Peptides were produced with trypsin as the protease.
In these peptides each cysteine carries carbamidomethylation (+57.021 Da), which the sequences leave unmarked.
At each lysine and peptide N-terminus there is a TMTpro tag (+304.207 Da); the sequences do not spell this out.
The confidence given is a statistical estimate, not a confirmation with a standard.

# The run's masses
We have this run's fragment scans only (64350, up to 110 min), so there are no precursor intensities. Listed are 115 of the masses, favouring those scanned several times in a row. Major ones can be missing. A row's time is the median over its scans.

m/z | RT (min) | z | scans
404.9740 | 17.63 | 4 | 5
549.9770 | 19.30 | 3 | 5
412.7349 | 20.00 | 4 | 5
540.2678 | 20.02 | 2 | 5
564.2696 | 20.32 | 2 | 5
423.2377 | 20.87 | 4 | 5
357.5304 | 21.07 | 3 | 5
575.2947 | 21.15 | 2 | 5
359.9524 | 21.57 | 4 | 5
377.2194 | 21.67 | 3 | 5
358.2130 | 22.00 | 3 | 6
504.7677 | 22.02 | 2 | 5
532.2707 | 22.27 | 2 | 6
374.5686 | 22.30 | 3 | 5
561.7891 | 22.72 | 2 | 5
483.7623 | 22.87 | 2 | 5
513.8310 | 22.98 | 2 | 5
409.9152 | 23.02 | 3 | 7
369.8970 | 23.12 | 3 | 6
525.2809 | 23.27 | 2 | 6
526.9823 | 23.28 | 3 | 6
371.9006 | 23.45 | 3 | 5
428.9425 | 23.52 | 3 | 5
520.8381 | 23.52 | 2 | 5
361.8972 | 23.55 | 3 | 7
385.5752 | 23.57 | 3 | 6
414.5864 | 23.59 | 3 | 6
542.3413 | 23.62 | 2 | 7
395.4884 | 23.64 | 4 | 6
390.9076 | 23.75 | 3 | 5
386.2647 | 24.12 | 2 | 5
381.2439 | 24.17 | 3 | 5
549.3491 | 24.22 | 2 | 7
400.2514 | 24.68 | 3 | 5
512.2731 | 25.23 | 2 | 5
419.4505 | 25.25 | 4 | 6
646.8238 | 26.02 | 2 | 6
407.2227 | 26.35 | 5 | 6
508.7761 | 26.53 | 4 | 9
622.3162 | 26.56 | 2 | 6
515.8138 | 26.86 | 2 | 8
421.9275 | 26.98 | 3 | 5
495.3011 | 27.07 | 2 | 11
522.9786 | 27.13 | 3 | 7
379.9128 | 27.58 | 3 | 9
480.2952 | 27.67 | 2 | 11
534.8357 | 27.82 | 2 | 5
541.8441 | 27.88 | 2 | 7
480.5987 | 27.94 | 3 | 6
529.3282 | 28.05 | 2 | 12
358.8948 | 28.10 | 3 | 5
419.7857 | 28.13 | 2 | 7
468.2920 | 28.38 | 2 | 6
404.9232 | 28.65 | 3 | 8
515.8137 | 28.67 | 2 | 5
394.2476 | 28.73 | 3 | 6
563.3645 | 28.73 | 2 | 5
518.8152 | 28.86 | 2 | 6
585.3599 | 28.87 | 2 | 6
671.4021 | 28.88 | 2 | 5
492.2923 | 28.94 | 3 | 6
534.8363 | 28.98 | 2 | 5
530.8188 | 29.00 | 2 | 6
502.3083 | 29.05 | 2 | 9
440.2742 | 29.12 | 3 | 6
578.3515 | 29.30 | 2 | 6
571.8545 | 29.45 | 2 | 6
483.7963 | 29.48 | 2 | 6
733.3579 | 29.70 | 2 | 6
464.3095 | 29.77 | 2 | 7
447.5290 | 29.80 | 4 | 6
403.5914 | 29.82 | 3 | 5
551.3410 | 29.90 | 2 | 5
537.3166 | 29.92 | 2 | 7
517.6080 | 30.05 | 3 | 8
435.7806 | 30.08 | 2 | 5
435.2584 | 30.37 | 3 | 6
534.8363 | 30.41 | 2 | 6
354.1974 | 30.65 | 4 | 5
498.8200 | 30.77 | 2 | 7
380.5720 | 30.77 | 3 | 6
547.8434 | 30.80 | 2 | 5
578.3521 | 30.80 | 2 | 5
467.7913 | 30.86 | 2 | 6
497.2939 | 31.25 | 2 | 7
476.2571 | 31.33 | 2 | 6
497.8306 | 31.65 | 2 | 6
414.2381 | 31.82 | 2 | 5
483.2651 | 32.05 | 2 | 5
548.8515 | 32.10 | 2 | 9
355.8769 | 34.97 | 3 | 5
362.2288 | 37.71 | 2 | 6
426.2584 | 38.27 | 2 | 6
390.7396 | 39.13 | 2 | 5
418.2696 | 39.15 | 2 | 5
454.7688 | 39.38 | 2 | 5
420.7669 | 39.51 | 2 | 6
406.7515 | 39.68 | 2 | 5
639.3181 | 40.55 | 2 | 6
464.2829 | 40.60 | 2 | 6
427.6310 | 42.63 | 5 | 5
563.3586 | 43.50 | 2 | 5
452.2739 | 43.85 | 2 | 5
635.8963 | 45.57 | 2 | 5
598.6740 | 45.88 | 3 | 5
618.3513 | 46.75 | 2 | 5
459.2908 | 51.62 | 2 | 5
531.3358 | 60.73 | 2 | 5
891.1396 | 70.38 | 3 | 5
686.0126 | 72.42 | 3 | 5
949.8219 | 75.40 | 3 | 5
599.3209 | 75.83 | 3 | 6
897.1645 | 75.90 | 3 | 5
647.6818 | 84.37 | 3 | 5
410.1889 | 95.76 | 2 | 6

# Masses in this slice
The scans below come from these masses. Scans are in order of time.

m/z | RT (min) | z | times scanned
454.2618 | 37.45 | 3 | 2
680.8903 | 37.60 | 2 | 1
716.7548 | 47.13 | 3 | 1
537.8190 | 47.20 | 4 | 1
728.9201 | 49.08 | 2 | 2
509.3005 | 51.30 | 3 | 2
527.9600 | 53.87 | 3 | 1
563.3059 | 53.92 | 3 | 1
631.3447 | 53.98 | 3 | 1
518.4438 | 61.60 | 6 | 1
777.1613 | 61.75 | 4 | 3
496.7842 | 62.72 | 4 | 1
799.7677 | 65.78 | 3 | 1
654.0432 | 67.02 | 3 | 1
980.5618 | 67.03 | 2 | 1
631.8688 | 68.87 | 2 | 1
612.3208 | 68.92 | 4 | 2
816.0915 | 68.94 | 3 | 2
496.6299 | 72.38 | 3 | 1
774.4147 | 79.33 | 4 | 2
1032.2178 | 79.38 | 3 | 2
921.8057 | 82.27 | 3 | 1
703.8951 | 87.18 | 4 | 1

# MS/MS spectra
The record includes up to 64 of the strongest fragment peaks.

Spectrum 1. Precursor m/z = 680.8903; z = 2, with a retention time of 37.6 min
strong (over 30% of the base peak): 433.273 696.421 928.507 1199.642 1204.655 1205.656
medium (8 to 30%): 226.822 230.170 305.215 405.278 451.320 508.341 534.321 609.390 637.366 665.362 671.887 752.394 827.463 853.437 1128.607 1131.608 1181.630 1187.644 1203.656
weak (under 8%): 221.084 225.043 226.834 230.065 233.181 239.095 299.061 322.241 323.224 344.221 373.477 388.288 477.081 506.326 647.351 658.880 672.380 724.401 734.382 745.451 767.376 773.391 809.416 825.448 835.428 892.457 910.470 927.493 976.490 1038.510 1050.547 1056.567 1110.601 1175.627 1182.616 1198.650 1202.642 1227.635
Match: QTMSTGK
Chance of being right: 0.99
Annotation: 451.320 (y1); 508.341 (y2); 609.390 (y3); 696.421 (y4); 827.463 (y5); 928.507 (y6); 433.273 (b1); 534.321 (b2); 665.362 (b3); 752.394 (b4); 853.437 (b5); 910.470 (b6); 647.351 (b3-H2O); 734.382 (b4-H2O); 835.428 (b5-H2O); 892.457 (b6-H2O); 405.278 (a1); 506.326 (a2); 637.366 (a3); 724.401 (a4); 825.448 (a5); 671.887 (p-H2O 2+); 672.380 (p-NH3 2+); 305.215 (cleaved tag)

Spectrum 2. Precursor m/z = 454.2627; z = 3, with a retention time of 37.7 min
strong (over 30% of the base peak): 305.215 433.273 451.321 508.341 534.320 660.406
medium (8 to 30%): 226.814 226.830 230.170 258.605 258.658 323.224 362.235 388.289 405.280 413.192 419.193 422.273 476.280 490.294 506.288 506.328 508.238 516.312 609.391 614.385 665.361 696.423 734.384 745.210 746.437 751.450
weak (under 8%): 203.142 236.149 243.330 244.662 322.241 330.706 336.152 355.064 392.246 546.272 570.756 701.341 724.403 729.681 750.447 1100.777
The same neutral mass as scan 1, in a different charge state and at about the same time. The peaks in common include scan 1's b1, b2, b3, y1, y2, y3 and y4.
Match: QTMSTGK
Chance of being right: 0.99
Annotation: 451.321 (y1); 508.341 (y2); 609.391 (y3); 696.423 (y4); 433.273 (b1); 534.320 (b2); 665.361 (b3); 516.312 (b2-H2O); 734.384 (b4-H2O); 405.280 (a1); 506.328 (a2); 305.215 (cleaved tag)

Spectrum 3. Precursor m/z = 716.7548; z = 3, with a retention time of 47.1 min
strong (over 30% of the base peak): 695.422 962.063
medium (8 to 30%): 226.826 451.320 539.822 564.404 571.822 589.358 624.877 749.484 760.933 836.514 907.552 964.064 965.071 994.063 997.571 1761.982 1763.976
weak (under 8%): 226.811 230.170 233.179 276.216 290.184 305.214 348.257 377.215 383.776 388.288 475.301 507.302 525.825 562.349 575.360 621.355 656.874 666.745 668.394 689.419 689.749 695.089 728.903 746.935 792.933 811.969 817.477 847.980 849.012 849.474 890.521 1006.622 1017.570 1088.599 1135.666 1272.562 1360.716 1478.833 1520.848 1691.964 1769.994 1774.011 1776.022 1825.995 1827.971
Match: M(ox)KEEVASGQIK
Chance of being right: 0.99
Annotation: 451.320 (y1); 564.404 (y2); 749.484 (y4); 836.514 (y5); 907.552 (y6); 1006.622 (y7); 1135.666 (y8); 849.012 (y10 2+); 507.302 (b3 2+); 571.822 (b4 2+); 621.355 (b5 2+); 656.874 (b6 2+); 728.903 (b8 2+); 792.933 (b9 2+); 849.474 (b10 2+); 890.521 (y6-NH3); 1520.848 (b9-CH4SO); 695.422 (p-CH4SO 3+); 305.214 (cleaved tag)

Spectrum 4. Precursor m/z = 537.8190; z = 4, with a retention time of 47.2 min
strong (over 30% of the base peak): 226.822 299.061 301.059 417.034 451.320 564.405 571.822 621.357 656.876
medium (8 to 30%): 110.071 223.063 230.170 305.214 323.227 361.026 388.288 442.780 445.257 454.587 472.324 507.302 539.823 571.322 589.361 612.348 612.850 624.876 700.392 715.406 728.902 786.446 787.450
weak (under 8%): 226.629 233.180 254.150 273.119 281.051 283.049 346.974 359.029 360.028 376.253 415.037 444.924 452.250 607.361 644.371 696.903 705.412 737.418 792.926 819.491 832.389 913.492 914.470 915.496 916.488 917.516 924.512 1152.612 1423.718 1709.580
The same neutral mass as scan 3, at another charge and at about the same time. Shared peaks include that scan's b3 2+, b4 2+, b5 2+, b6 2+, b8 2+, b9 2+, y1 and y2.
Match: M(ox)KEEVASGQIK
Chance of being right: 0.99
Annotation: 451.320 (y1); 564.405 (y2); 452.250 (b1); 442.780 (b2 2+); 507.302 (b3 2+); 571.822 (b4 2+); 621.357 (b5 2+); 656.876 (b6 2+); 700.392 (b7 2+); 728.902 (b8 2+); 792.926 (b9 2+); 819.491 (y5-NH3); 612.348 (b5-H2O 2+); 273.119 (internal SGQ); 305.214 (cleaved tag); 612.850 (b5-H2O 2+ 13C)

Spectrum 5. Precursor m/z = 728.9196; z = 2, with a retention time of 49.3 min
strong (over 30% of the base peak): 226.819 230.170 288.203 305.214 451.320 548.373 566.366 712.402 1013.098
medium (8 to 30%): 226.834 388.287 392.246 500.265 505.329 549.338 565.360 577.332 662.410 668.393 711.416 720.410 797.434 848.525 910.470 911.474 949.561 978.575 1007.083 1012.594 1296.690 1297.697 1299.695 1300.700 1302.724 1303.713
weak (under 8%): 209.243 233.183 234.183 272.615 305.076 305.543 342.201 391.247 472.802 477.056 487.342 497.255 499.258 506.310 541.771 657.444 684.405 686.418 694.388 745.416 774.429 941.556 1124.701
Match: unknown

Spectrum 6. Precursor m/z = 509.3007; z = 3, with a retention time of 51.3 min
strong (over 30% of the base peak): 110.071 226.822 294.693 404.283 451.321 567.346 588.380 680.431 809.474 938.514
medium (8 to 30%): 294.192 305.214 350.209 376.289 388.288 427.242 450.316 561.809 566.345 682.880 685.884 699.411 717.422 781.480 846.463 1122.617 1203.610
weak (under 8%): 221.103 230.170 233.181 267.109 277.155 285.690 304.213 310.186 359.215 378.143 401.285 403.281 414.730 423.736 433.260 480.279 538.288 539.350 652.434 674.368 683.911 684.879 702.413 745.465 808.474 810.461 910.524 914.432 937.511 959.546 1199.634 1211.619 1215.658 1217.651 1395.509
Match: VYLEEHK
Chance of being right: 0.99
Annotation: 451.321 (y1); 588.380 (y2); 294.693 (y2 2+); 717.422 (y3); 359.215 (y3 2+); 846.463 (y4); 423.736 (y4 2+); 959.546 (y5); 480.279 (y5 2+); 1122.617 (y6); 561.809 (y6 2+); 404.283 (b1); 567.346 (b2); 680.431 (b3); 809.474 (b4); 938.514 (b5); 538.288 (b6 2+); 699.411 (y3-H2O); 350.209 (y3-H2O 2+); 414.730 (y4-H2O 2+); 376.289 (a1); 539.350 (a2); 652.434 (a3); 781.480 (a4); 910.524 (a5); 267.109 (internal EH); 277.155 (internal YL); 110.071 (imm(H)); 305.214 (cleaved tag)

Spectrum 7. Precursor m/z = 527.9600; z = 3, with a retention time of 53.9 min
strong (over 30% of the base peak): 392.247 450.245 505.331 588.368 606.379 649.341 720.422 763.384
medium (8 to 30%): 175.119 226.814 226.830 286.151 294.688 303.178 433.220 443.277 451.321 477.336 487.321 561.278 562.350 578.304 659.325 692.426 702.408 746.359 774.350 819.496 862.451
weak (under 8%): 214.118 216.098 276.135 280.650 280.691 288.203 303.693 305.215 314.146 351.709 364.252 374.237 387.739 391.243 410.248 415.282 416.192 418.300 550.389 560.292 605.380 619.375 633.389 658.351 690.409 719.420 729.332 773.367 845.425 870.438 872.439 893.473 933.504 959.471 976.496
Match: SLTNVNAQFQR
Chance of being right: 0.99
Annotation: 175.119 (y1); 303.178 (y2); 450.245 (y3); 578.304 (y4); 649.341 (y5); 763.384 (y6); 862.451 (y7); 976.496 (y8); 392.247 (b1); 505.331 (b2); 606.379 (b3); 720.422 (b4); 819.496 (b5); 286.151 (y2-NH3); 433.220 (y3-NH3); 560.292 (y4-H2O); 561.278 (y4-NH3); 746.359 (y6-NH3); 845.425 (y7-NH3); 959.471 (y8-NH3); 487.321 (b2-H2O); 588.368 (b3-H2O); 702.408 (b4-H2O); 364.252 (a1); 477.336 (a2); 692.426 (a4); 214.118 (internal NV); 216.098 (internal TN); 276.135 (internal QF); 314.146 (internal NAQ); 305.215 (cleaved tag)

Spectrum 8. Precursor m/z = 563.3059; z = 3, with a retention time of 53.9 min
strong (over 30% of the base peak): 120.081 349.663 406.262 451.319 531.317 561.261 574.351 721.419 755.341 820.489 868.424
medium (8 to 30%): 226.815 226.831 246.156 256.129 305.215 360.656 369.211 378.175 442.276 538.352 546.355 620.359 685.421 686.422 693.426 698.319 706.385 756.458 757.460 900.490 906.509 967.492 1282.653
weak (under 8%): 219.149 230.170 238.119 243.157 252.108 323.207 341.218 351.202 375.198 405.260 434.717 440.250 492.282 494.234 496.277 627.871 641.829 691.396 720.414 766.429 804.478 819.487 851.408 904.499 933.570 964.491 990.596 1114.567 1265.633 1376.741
Match: TPAFVIGHGEEAR
Chance of being right: 0.99
Annotation: 246.156 (y2); 375.198 (y3); 561.261 (y5); 698.319 (y6); 349.663 (y6 2+); 755.341 (y7); 378.175 (y7 2+); 868.424 (y8); 434.717 (y8 2+); 967.492 (y9); 1114.567 (y10); 1282.653 (y12); 641.829 (y12 2+); 406.262 (b1); 574.351 (b3); 721.419 (b4); 820.489 (b5); 933.570 (b6); 990.596 (b7); 851.408 (y8-NH3); 1265.633 (y12-NH3); 546.355 (a3); 693.426 (a4); 252.108 (internal GHG); 120.081 (imm(F)); 305.215 (cleaved tag)

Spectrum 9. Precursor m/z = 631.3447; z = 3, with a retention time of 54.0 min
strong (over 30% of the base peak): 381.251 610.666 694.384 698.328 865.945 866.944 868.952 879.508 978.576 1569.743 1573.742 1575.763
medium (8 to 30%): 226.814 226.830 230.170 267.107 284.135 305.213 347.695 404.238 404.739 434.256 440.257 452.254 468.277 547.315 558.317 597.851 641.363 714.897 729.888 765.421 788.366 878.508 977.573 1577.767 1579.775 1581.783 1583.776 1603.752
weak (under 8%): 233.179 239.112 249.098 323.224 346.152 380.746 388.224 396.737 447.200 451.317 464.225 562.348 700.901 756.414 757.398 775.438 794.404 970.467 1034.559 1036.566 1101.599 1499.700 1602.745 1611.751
Match: EVNKDSFTMGR
Chance of being right: 0.99
Annotation: 464.225 (y4); 698.328 (y6); 729.888 (y10 2+); 434.256 (b1); 597.851 (b5 2+); 641.363 (b6 2+); 714.897 (b7 2+); 765.421 (b8 2+); 346.152 (y3-NH3); 447.200 (y4-NH3); 756.414 (b8-H2O 2+); 305.213 (cleaved tag)

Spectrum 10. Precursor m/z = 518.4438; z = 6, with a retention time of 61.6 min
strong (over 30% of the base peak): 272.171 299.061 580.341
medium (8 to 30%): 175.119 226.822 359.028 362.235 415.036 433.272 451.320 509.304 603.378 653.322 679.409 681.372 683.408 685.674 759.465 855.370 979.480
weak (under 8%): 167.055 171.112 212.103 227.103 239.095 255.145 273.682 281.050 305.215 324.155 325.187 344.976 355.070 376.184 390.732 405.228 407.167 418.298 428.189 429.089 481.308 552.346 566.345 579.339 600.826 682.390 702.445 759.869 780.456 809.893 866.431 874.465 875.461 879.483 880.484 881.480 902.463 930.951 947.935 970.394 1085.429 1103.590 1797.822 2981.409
Match: GFAVTPPELTKDDERYPGHDPR
Chance of being right: 0.90
Annotation: 175.119 (y1); 272.171 (y2); 376.184 (y9 3+); 362.235 (b1); 509.304 (b2); 580.341 (b3); 679.409 (b4); 780.456 (b5); 255.145 (y2-NH3); 979.480 (y8-H2O); 481.308 (a2); 552.346 (a3); 324.155 (internal PPE); 407.167 (internal PGHD); 305.215 (cleaved tag)

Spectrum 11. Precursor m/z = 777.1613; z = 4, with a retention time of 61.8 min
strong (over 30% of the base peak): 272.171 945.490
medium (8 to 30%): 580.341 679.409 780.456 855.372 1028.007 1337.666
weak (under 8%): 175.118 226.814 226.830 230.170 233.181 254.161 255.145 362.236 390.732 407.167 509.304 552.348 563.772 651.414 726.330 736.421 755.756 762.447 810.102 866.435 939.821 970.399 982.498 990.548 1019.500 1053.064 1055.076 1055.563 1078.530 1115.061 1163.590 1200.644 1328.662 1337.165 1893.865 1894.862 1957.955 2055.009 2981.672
The same neutral mass as scan 10, at another charge and at about the same time. The peaks in common include scan 10's b1, b2, b3, b4, b5, y1 and y2.
Match: GFAVTPPELTKDDERYPGHDPR
Chance of being right: 0.99
Annotation: 175.118 (y1); 272.171 (y2); 563.772 (y9 2+); 1115.061 (y16 2+); 1163.590 (y17 2+); 362.236 (b1); 509.304 (b2); 580.341 (b3); 679.409 (b4); 780.456 (b5); 990.548 (b13 2+); 1055.076 (b14 2+); 755.756 (b15 3+); 810.102 (b16 3+); 254.161 (y2-H2O); 255.145 (y2-NH3); 762.447 (b5-H2O); 552.348 (a3); 651.414 (a4); 407.167 (internal PGHD)

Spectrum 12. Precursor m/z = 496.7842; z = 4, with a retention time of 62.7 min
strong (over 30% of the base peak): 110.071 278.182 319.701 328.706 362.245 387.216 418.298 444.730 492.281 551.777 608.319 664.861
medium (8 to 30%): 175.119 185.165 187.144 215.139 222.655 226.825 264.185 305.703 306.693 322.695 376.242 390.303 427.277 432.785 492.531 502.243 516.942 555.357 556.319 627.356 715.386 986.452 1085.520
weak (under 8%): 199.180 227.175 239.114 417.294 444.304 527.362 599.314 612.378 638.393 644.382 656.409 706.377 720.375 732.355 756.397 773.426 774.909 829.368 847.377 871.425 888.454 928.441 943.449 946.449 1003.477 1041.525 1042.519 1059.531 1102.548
Match: LHTLIVDDEAELRR
Chance of being right: 0.99
Annotation: 175.119 (y1); 444.304 (y3); 222.655 (y3 2+); 644.382 (y5); 322.695 (y5 2+); 773.426 (y6); 387.216 (y6 2+); 888.454 (y7); 444.730 (y7 2+); 1003.477 (y8); 502.243 (y8 2+); 1102.548 (y9); 551.777 (y9 2+); 608.319 (y10 2+); 664.861 (y11 2+); 715.386 (y12 2+); 418.298 (b1); 555.357 (b2); 278.182 (b2 2+); 656.409 (b3); 328.706 (b3 2+); 427.277 (y3-NH3); 556.319 (y4-NH3); 627.356 (y5-NH3); 756.397 (y6-NH3); 871.425 (y7-NH3); 986.452 (y8-NH3); 1085.520 (y9-NH3); 599.314 (y10-H2O 2+); 706.377 (y12-H2O 2+); 774.909 (y13-H2O 2+); 638.393 (b3-H2O); 319.701 (b3-H2O 2+); 376.242 (b4-H2O 2+); 432.785 (b5-H2O 2+); 390.303 (a1); 527.362 (a2); 492.281 (p-H2O 4+); 492.531 (p-NH3 4+); 187.144 (internal TL-CO); 199.180 (internal LI-CO); 215.139 (internal TL); 227.175 (internal LI); 239.114 (internal HT); 110.071 (imm(H))

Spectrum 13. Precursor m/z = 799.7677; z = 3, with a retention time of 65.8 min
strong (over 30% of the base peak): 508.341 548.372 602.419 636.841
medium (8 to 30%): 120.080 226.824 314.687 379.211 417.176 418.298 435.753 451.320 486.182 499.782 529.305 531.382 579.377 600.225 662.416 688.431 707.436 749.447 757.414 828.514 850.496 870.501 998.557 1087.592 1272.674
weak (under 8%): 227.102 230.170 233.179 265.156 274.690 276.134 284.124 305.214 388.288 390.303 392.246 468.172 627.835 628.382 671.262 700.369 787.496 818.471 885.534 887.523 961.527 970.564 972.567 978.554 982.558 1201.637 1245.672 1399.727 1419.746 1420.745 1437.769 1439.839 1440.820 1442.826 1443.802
Match: IIAPEGSDNAFQTSNPK
Chance of being right: 0.99
Annotation: 451.320 (y1); 548.372 (y2); 274.690 (y2 2+); 662.416 (y3); 749.447 (y4); 850.496 (y5); 978.554 (y6); 418.298 (b1); 531.382 (b2); 602.419 (b3); 828.514 (b5); 885.534 (b6); 972.567 (b7); 1087.592 (b8); 1201.637 (b9); 1272.674 (b10); 1419.746 (b11); 961.527 (y6-NH3); 390.303 (a1); 227.102 (internal PE); 276.134 (internal FQ); 284.124 (internal PEG); 486.182 (internal PEGSD); 600.225 (internal PEGSDN); 120.080 (imm(F)); 305.214 (cleaved tag); 1420.745 (b11 13C)

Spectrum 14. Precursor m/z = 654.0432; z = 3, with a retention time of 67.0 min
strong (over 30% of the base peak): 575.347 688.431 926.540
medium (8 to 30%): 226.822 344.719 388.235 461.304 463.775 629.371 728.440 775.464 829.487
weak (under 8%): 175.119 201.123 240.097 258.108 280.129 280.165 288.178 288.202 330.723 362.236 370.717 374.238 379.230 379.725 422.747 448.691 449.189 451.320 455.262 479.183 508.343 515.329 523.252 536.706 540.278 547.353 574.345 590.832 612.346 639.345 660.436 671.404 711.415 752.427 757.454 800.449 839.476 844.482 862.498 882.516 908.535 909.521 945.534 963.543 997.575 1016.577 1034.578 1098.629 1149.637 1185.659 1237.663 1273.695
Match: GVNISSTAPTVNQVLR
Chance of being right: 0.99
Annotation: 175.119 (y1); 288.202 (y2); 515.329 (y4); 629.371 (y5); 728.440 (y6); 829.487 (y7); 926.540 (y8); 463.775 (y8 2+); 997.575 (y9); 1098.629 (y10); 1185.659 (y11); 362.236 (b1); 461.304 (b2); 575.347 (b3); 688.431 (b4); 775.464 (b5); 862.498 (b6); 963.543 (b7); 1034.578 (b8); 612.346 (y5-NH3); 711.415 (y6-NH3); 908.535 (y8-H2O); 909.521 (y8-NH3); 455.262 (y8-NH3 2+); 671.404 (b4-NH3); 757.454 (b5-H2O); 844.482 (b6-H2O); 945.534 (b7-H2O); 1016.577 (b8-H2O); 547.353 (a3); 660.436 (a4); 201.123 (internal IS); 540.278 (internal PTVNQ); 639.345 (internal PTVNQV)

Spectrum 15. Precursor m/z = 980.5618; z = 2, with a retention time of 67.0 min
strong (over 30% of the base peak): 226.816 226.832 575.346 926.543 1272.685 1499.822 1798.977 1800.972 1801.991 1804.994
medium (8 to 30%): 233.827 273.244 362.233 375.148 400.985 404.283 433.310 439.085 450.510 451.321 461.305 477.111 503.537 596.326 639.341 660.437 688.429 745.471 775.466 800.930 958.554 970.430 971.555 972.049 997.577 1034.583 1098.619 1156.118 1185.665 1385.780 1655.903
The same neutral mass as scan 14, at another charge and at about the same time. The peaks in common include scan 14's b3, b4, b5, b8, y8, y9, y10 and y11.
Match: GVNISSTAPTVNQVLR
Chance of being right: 0.99
Annotation: 926.543 (y8); 997.577 (y9); 1098.619 (y10); 1185.665 (y11); 1272.685 (y12); 1385.780 (y13); 1499.822 (y14); 362.233 (b1); 461.305 (b2); 575.346 (b3); 688.429 (b4); 775.466 (b5); 1034.583 (b8); 1655.903 (b14-NH3); 433.310 (a2); 660.437 (a4); 971.555 (p-H2O 2+); 972.049 (p-NH3 2+)

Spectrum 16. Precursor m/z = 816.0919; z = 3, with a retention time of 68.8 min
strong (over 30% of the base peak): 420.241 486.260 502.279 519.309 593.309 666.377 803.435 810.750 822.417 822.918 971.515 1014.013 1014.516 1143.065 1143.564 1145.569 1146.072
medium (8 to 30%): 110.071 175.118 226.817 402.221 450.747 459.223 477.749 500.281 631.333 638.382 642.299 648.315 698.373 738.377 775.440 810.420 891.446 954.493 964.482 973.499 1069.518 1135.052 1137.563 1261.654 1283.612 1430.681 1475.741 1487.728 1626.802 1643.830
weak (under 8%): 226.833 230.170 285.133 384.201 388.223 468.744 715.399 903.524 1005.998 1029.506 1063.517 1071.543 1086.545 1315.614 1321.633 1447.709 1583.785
Match: DVFHPVFDVDQQGRPVMR
Chance of being right: 0.99
Annotation: 175.118 (y1); 502.279 (y4); 715.399 (y6); 971.515 (y8); 486.260 (y8 2+); 1086.545 (y9); 593.309 (y10 2+); 1447.709 (y12); 1643.830 (y14); 822.417 (y14 2+); 964.482 (y16 2+); 1014.013 (y17 2+); 420.241 (b1); 519.309 (b2); 666.377 (b3); 803.435 (b4); 402.221 (b4 2+); 450.747 (b5 2+); 500.281 (b6 2+); 1261.654 (b8); 631.333 (b8 2+); 1475.741 (b10); 738.377 (b10 2+); 698.373 (y6-NH3); 954.493 (y8-NH3); 477.749 (y8-NH3 2+); 1069.518 (y9-NH3); 1283.612 (y11-NH3); 1430.681 (y12-NH3); 1626.802 (y14-NH3); 638.382 (a3); 775.440 (a4); 810.420 (p-NH3 3+); 285.133 (internal FH); 384.201 (internal VFH); 459.223 (internal PVFD); 110.071 (imm(H)); 810.750 (p-NH3 3+ 13C); 822.918 (y14 2+ 13C); 1014.516 (y17 2+ 13C)

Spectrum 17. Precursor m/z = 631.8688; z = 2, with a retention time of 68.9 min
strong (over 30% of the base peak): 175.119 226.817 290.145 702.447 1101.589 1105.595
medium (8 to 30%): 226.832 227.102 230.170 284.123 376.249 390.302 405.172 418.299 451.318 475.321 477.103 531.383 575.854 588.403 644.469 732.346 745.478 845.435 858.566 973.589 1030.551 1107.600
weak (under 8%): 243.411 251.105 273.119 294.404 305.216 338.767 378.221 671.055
Match: ILLVDDDR
Chance of being right: 0.99
Annotation: 175.119 (y1); 290.145 (y2); 405.172 (y3); 732.346 (y6); 845.435 (y7); 418.299 (b1); 531.383 (b2); 644.469 (b3); 858.566 (b5); 973.589 (b6); 273.119 (y2-NH3); 390.302 (a1); 305.216 (cleaved tag)

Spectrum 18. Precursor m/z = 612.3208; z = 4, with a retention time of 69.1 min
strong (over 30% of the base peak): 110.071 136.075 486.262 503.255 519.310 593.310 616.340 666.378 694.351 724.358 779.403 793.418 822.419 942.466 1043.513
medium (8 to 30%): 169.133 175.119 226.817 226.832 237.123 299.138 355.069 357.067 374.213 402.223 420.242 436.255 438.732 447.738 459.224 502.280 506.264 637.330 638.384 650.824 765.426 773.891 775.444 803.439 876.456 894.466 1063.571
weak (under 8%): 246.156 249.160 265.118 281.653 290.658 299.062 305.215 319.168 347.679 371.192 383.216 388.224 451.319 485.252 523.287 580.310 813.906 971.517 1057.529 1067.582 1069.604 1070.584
The same neutral mass as scan 16, in a different charge state and at about the same time. The peaks in common include that scan's b4, b4 2+, y1, y4, y8, y8 2+, y10 2+ and y14 2+.
Match: DVFHPVFDVDQQGRPVMR
Chance of being right: 0.99
Annotation: 175.119 (y1); 502.280 (y4); 971.517 (y8); 486.262 (y8 2+); 593.310 (y10 2+); 650.824 (y11 2+); 724.358 (y12 2+); 773.891 (y13 2+); 822.419 (y14 2+); 420.242 (b1); 519.310 (b2); 666.378 (b3); 803.439 (b4); 402.223 (b4 2+); 485.252 (y4-NH3); 813.906 (y14-NH3 2+); 638.384 (a3); 775.444 (a4); 459.224 (internal PVFD); 110.071 (imm(H)); 305.215 (cleaved tag)
Another precursor seems to contribute: MSGGGVTYYLEQAR/3 at m/z 612.65, with 246.156 (y2); 374.213 (y3); 503.255 (y4); 523.287 (b2); 580.310 (b3); 616.340 (y5); 637.330 (b4); 694.351 (b5); 779.403 (y6); 793.418 (b6); 894.466 (b7); 942.466 (y7); 1043.513 (y8); 1057.529 (b8)

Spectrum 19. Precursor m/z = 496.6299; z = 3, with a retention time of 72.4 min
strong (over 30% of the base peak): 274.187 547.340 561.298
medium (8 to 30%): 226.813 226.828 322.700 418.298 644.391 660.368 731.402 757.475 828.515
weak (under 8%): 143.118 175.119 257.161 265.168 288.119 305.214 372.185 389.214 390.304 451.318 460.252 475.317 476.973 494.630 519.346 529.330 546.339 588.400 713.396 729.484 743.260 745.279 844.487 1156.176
Match: LEPLAVTADVR
Chance of being right: 0.99
Annotation: 175.119 (y1); 274.187 (y2); 389.214 (y3); 460.252 (y4); 561.298 (y5); 660.368 (y6); 731.402 (y7); 844.487 (y8); 418.298 (b1); 547.340 (b2); 644.391 (b3); 757.475 (b4); 828.515 (b5); 257.161 (y2-NH3); 372.185 (y3-NH3); 713.396 (y7-H2O); 529.330 (b2-H2O); 390.304 (a1); 519.346 (a2); 729.484 (a4); 288.119 (internal TAD); 305.214 (cleaved tag)

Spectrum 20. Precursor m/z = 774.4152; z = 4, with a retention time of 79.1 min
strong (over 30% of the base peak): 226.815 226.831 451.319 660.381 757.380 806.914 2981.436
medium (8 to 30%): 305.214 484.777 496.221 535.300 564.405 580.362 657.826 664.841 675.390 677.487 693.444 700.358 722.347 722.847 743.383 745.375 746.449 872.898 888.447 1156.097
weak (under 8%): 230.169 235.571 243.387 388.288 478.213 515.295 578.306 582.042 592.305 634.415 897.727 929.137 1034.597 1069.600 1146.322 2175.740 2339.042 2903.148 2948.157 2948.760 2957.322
Match: QLGHEVTGSDANVYPPMSTLLEK
Chance of being right: 0.90
Annotation: 451.319 (y1); 580.362 (y2); 693.444 (y3); 660.381 (y9 2+); 484.777 (b6 2+); 1069.600 (b7); 535.300 (b7 2+); 664.841 (b10 2+); 700.358 (b11 2+); 757.380 (b12 2+); 806.914 (b13 2+); 888.447 (b14 2+); 305.214 (cleaved tag)

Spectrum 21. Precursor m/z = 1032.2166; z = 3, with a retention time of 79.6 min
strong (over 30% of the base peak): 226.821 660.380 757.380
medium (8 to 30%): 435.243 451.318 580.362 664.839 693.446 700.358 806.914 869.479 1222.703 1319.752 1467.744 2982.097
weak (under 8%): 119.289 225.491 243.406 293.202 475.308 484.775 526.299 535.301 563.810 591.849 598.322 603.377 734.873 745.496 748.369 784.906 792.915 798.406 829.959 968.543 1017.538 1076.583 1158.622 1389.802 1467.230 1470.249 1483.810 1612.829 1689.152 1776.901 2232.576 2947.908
Same neutral mass as scan 20, in a different charge state and at about the same time. The peaks in common include that scan's b10 2+, b11 2+, b12 2+, b13 2+, y1, y2, y3 and y9 2+.
Match: QLGHEVTGSDANVYPPMSTLLEK
Chance of being right: 0.98
Annotation: 451.318 (y1); 580.362 (y2); 693.446 (y3); 1222.703 (y8); 1319.752 (y9); 660.380 (y9 2+); 603.377 (b3); 869.479 (b5); 435.243 (b5 2+); 968.543 (b6); 484.775 (b6 2+); 535.301 (b7 2+); 563.810 (b8 2+); 664.839 (b10 2+); 700.358 (b11 2+); 757.380 (b12 2+); 1612.829 (b13); 806.914 (b13 2+); 526.299 (b7-H2O 2+); 598.322 (b9-H2O 2+); 748.369 (b12-H2O 2+); 798.406 (b13-NH3 2+)

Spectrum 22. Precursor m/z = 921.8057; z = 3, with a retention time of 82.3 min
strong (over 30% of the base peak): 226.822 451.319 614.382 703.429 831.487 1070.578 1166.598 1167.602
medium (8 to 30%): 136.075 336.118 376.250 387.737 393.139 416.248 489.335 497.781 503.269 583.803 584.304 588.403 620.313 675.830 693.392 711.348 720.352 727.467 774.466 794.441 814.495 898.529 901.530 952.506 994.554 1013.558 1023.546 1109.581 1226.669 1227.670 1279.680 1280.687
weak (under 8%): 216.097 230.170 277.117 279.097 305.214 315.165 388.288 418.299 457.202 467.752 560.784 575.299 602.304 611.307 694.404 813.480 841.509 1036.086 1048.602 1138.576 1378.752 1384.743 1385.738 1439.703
Match: LAGM(ox)TGTADTEAFEFSSIYK
Chance of being right: 0.99
Annotation: 451.319 (y1); 614.382 (y2); 727.467 (y3); 814.495 (y4); 901.530 (y5); 1048.602 (y6); 418.299 (b1); 489.335 (b2); 693.392 (b4); 794.441 (b5); 952.506 (b7); 1023.546 (b8); 1138.576 (b9); 1439.703 (b12); 136.075 (imm(Y)); 305.214 (cleaved tag)

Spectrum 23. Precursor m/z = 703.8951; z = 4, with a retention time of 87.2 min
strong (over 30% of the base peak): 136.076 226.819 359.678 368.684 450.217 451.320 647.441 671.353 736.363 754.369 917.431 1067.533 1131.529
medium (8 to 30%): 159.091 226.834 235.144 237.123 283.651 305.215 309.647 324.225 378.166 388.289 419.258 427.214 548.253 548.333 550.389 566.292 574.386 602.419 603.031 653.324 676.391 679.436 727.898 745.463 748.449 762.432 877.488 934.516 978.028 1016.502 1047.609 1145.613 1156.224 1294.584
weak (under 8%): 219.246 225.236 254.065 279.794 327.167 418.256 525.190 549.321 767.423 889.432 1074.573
Match: SGVSLEGINYLDGGISDAIPVK
Chance of being right: 0.90
Annotation: 451.320 (y1); 550.389 (y2); 647.441 (y3); 324.225 (y3 2+); 548.333 (b3); 748.449 (b5); 877.488 (b6); 934.516 (b7); 1047.609 (b8); 136.076 (imm(Y)); 305.215 (cleaved tag)

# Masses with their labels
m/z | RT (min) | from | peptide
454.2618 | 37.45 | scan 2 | QTMSTGK
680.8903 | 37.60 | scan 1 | QTMSTGK
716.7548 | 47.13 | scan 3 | M(ox)KEEVASGQIK
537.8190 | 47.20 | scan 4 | M(ox)KEEVASGQIK
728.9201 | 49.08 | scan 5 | unknown
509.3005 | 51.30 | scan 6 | VYLEEHK
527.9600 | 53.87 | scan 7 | SLTNVNAQFQR
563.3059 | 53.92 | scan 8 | TPAFVIGHGEEAR
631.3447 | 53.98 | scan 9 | EVNKDSFTMGR
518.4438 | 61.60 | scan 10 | GFAVTPPELTKDDERYPGHDPR
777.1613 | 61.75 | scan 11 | GFAVTPPELTKDDERYPGHDPR
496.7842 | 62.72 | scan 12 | LHTLIVDDEAELRR
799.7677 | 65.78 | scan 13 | IIAPEGSDNAFQTSNPK
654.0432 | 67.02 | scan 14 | GVNISSTAPTVNQVLR
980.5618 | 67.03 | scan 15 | GVNISSTAPTVNQVLR
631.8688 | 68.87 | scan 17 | ILLVDDDR
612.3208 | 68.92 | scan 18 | DVFHPVFDVDQQGRPVMR
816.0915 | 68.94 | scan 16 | DVFHPVFDVDQQGRPVMR
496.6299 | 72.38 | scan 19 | LEPLAVTADVR
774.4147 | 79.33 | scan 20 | QLGHEVTGSDANVYPPMSTLLEK
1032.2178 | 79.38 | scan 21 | QLGHEVTGSDANVYPPMSTLLEK
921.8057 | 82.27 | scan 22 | LAGM(ox)TGTADTEAFEFSSIYK
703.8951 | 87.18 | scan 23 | SGVSLEGINYLDGGISDAIPVK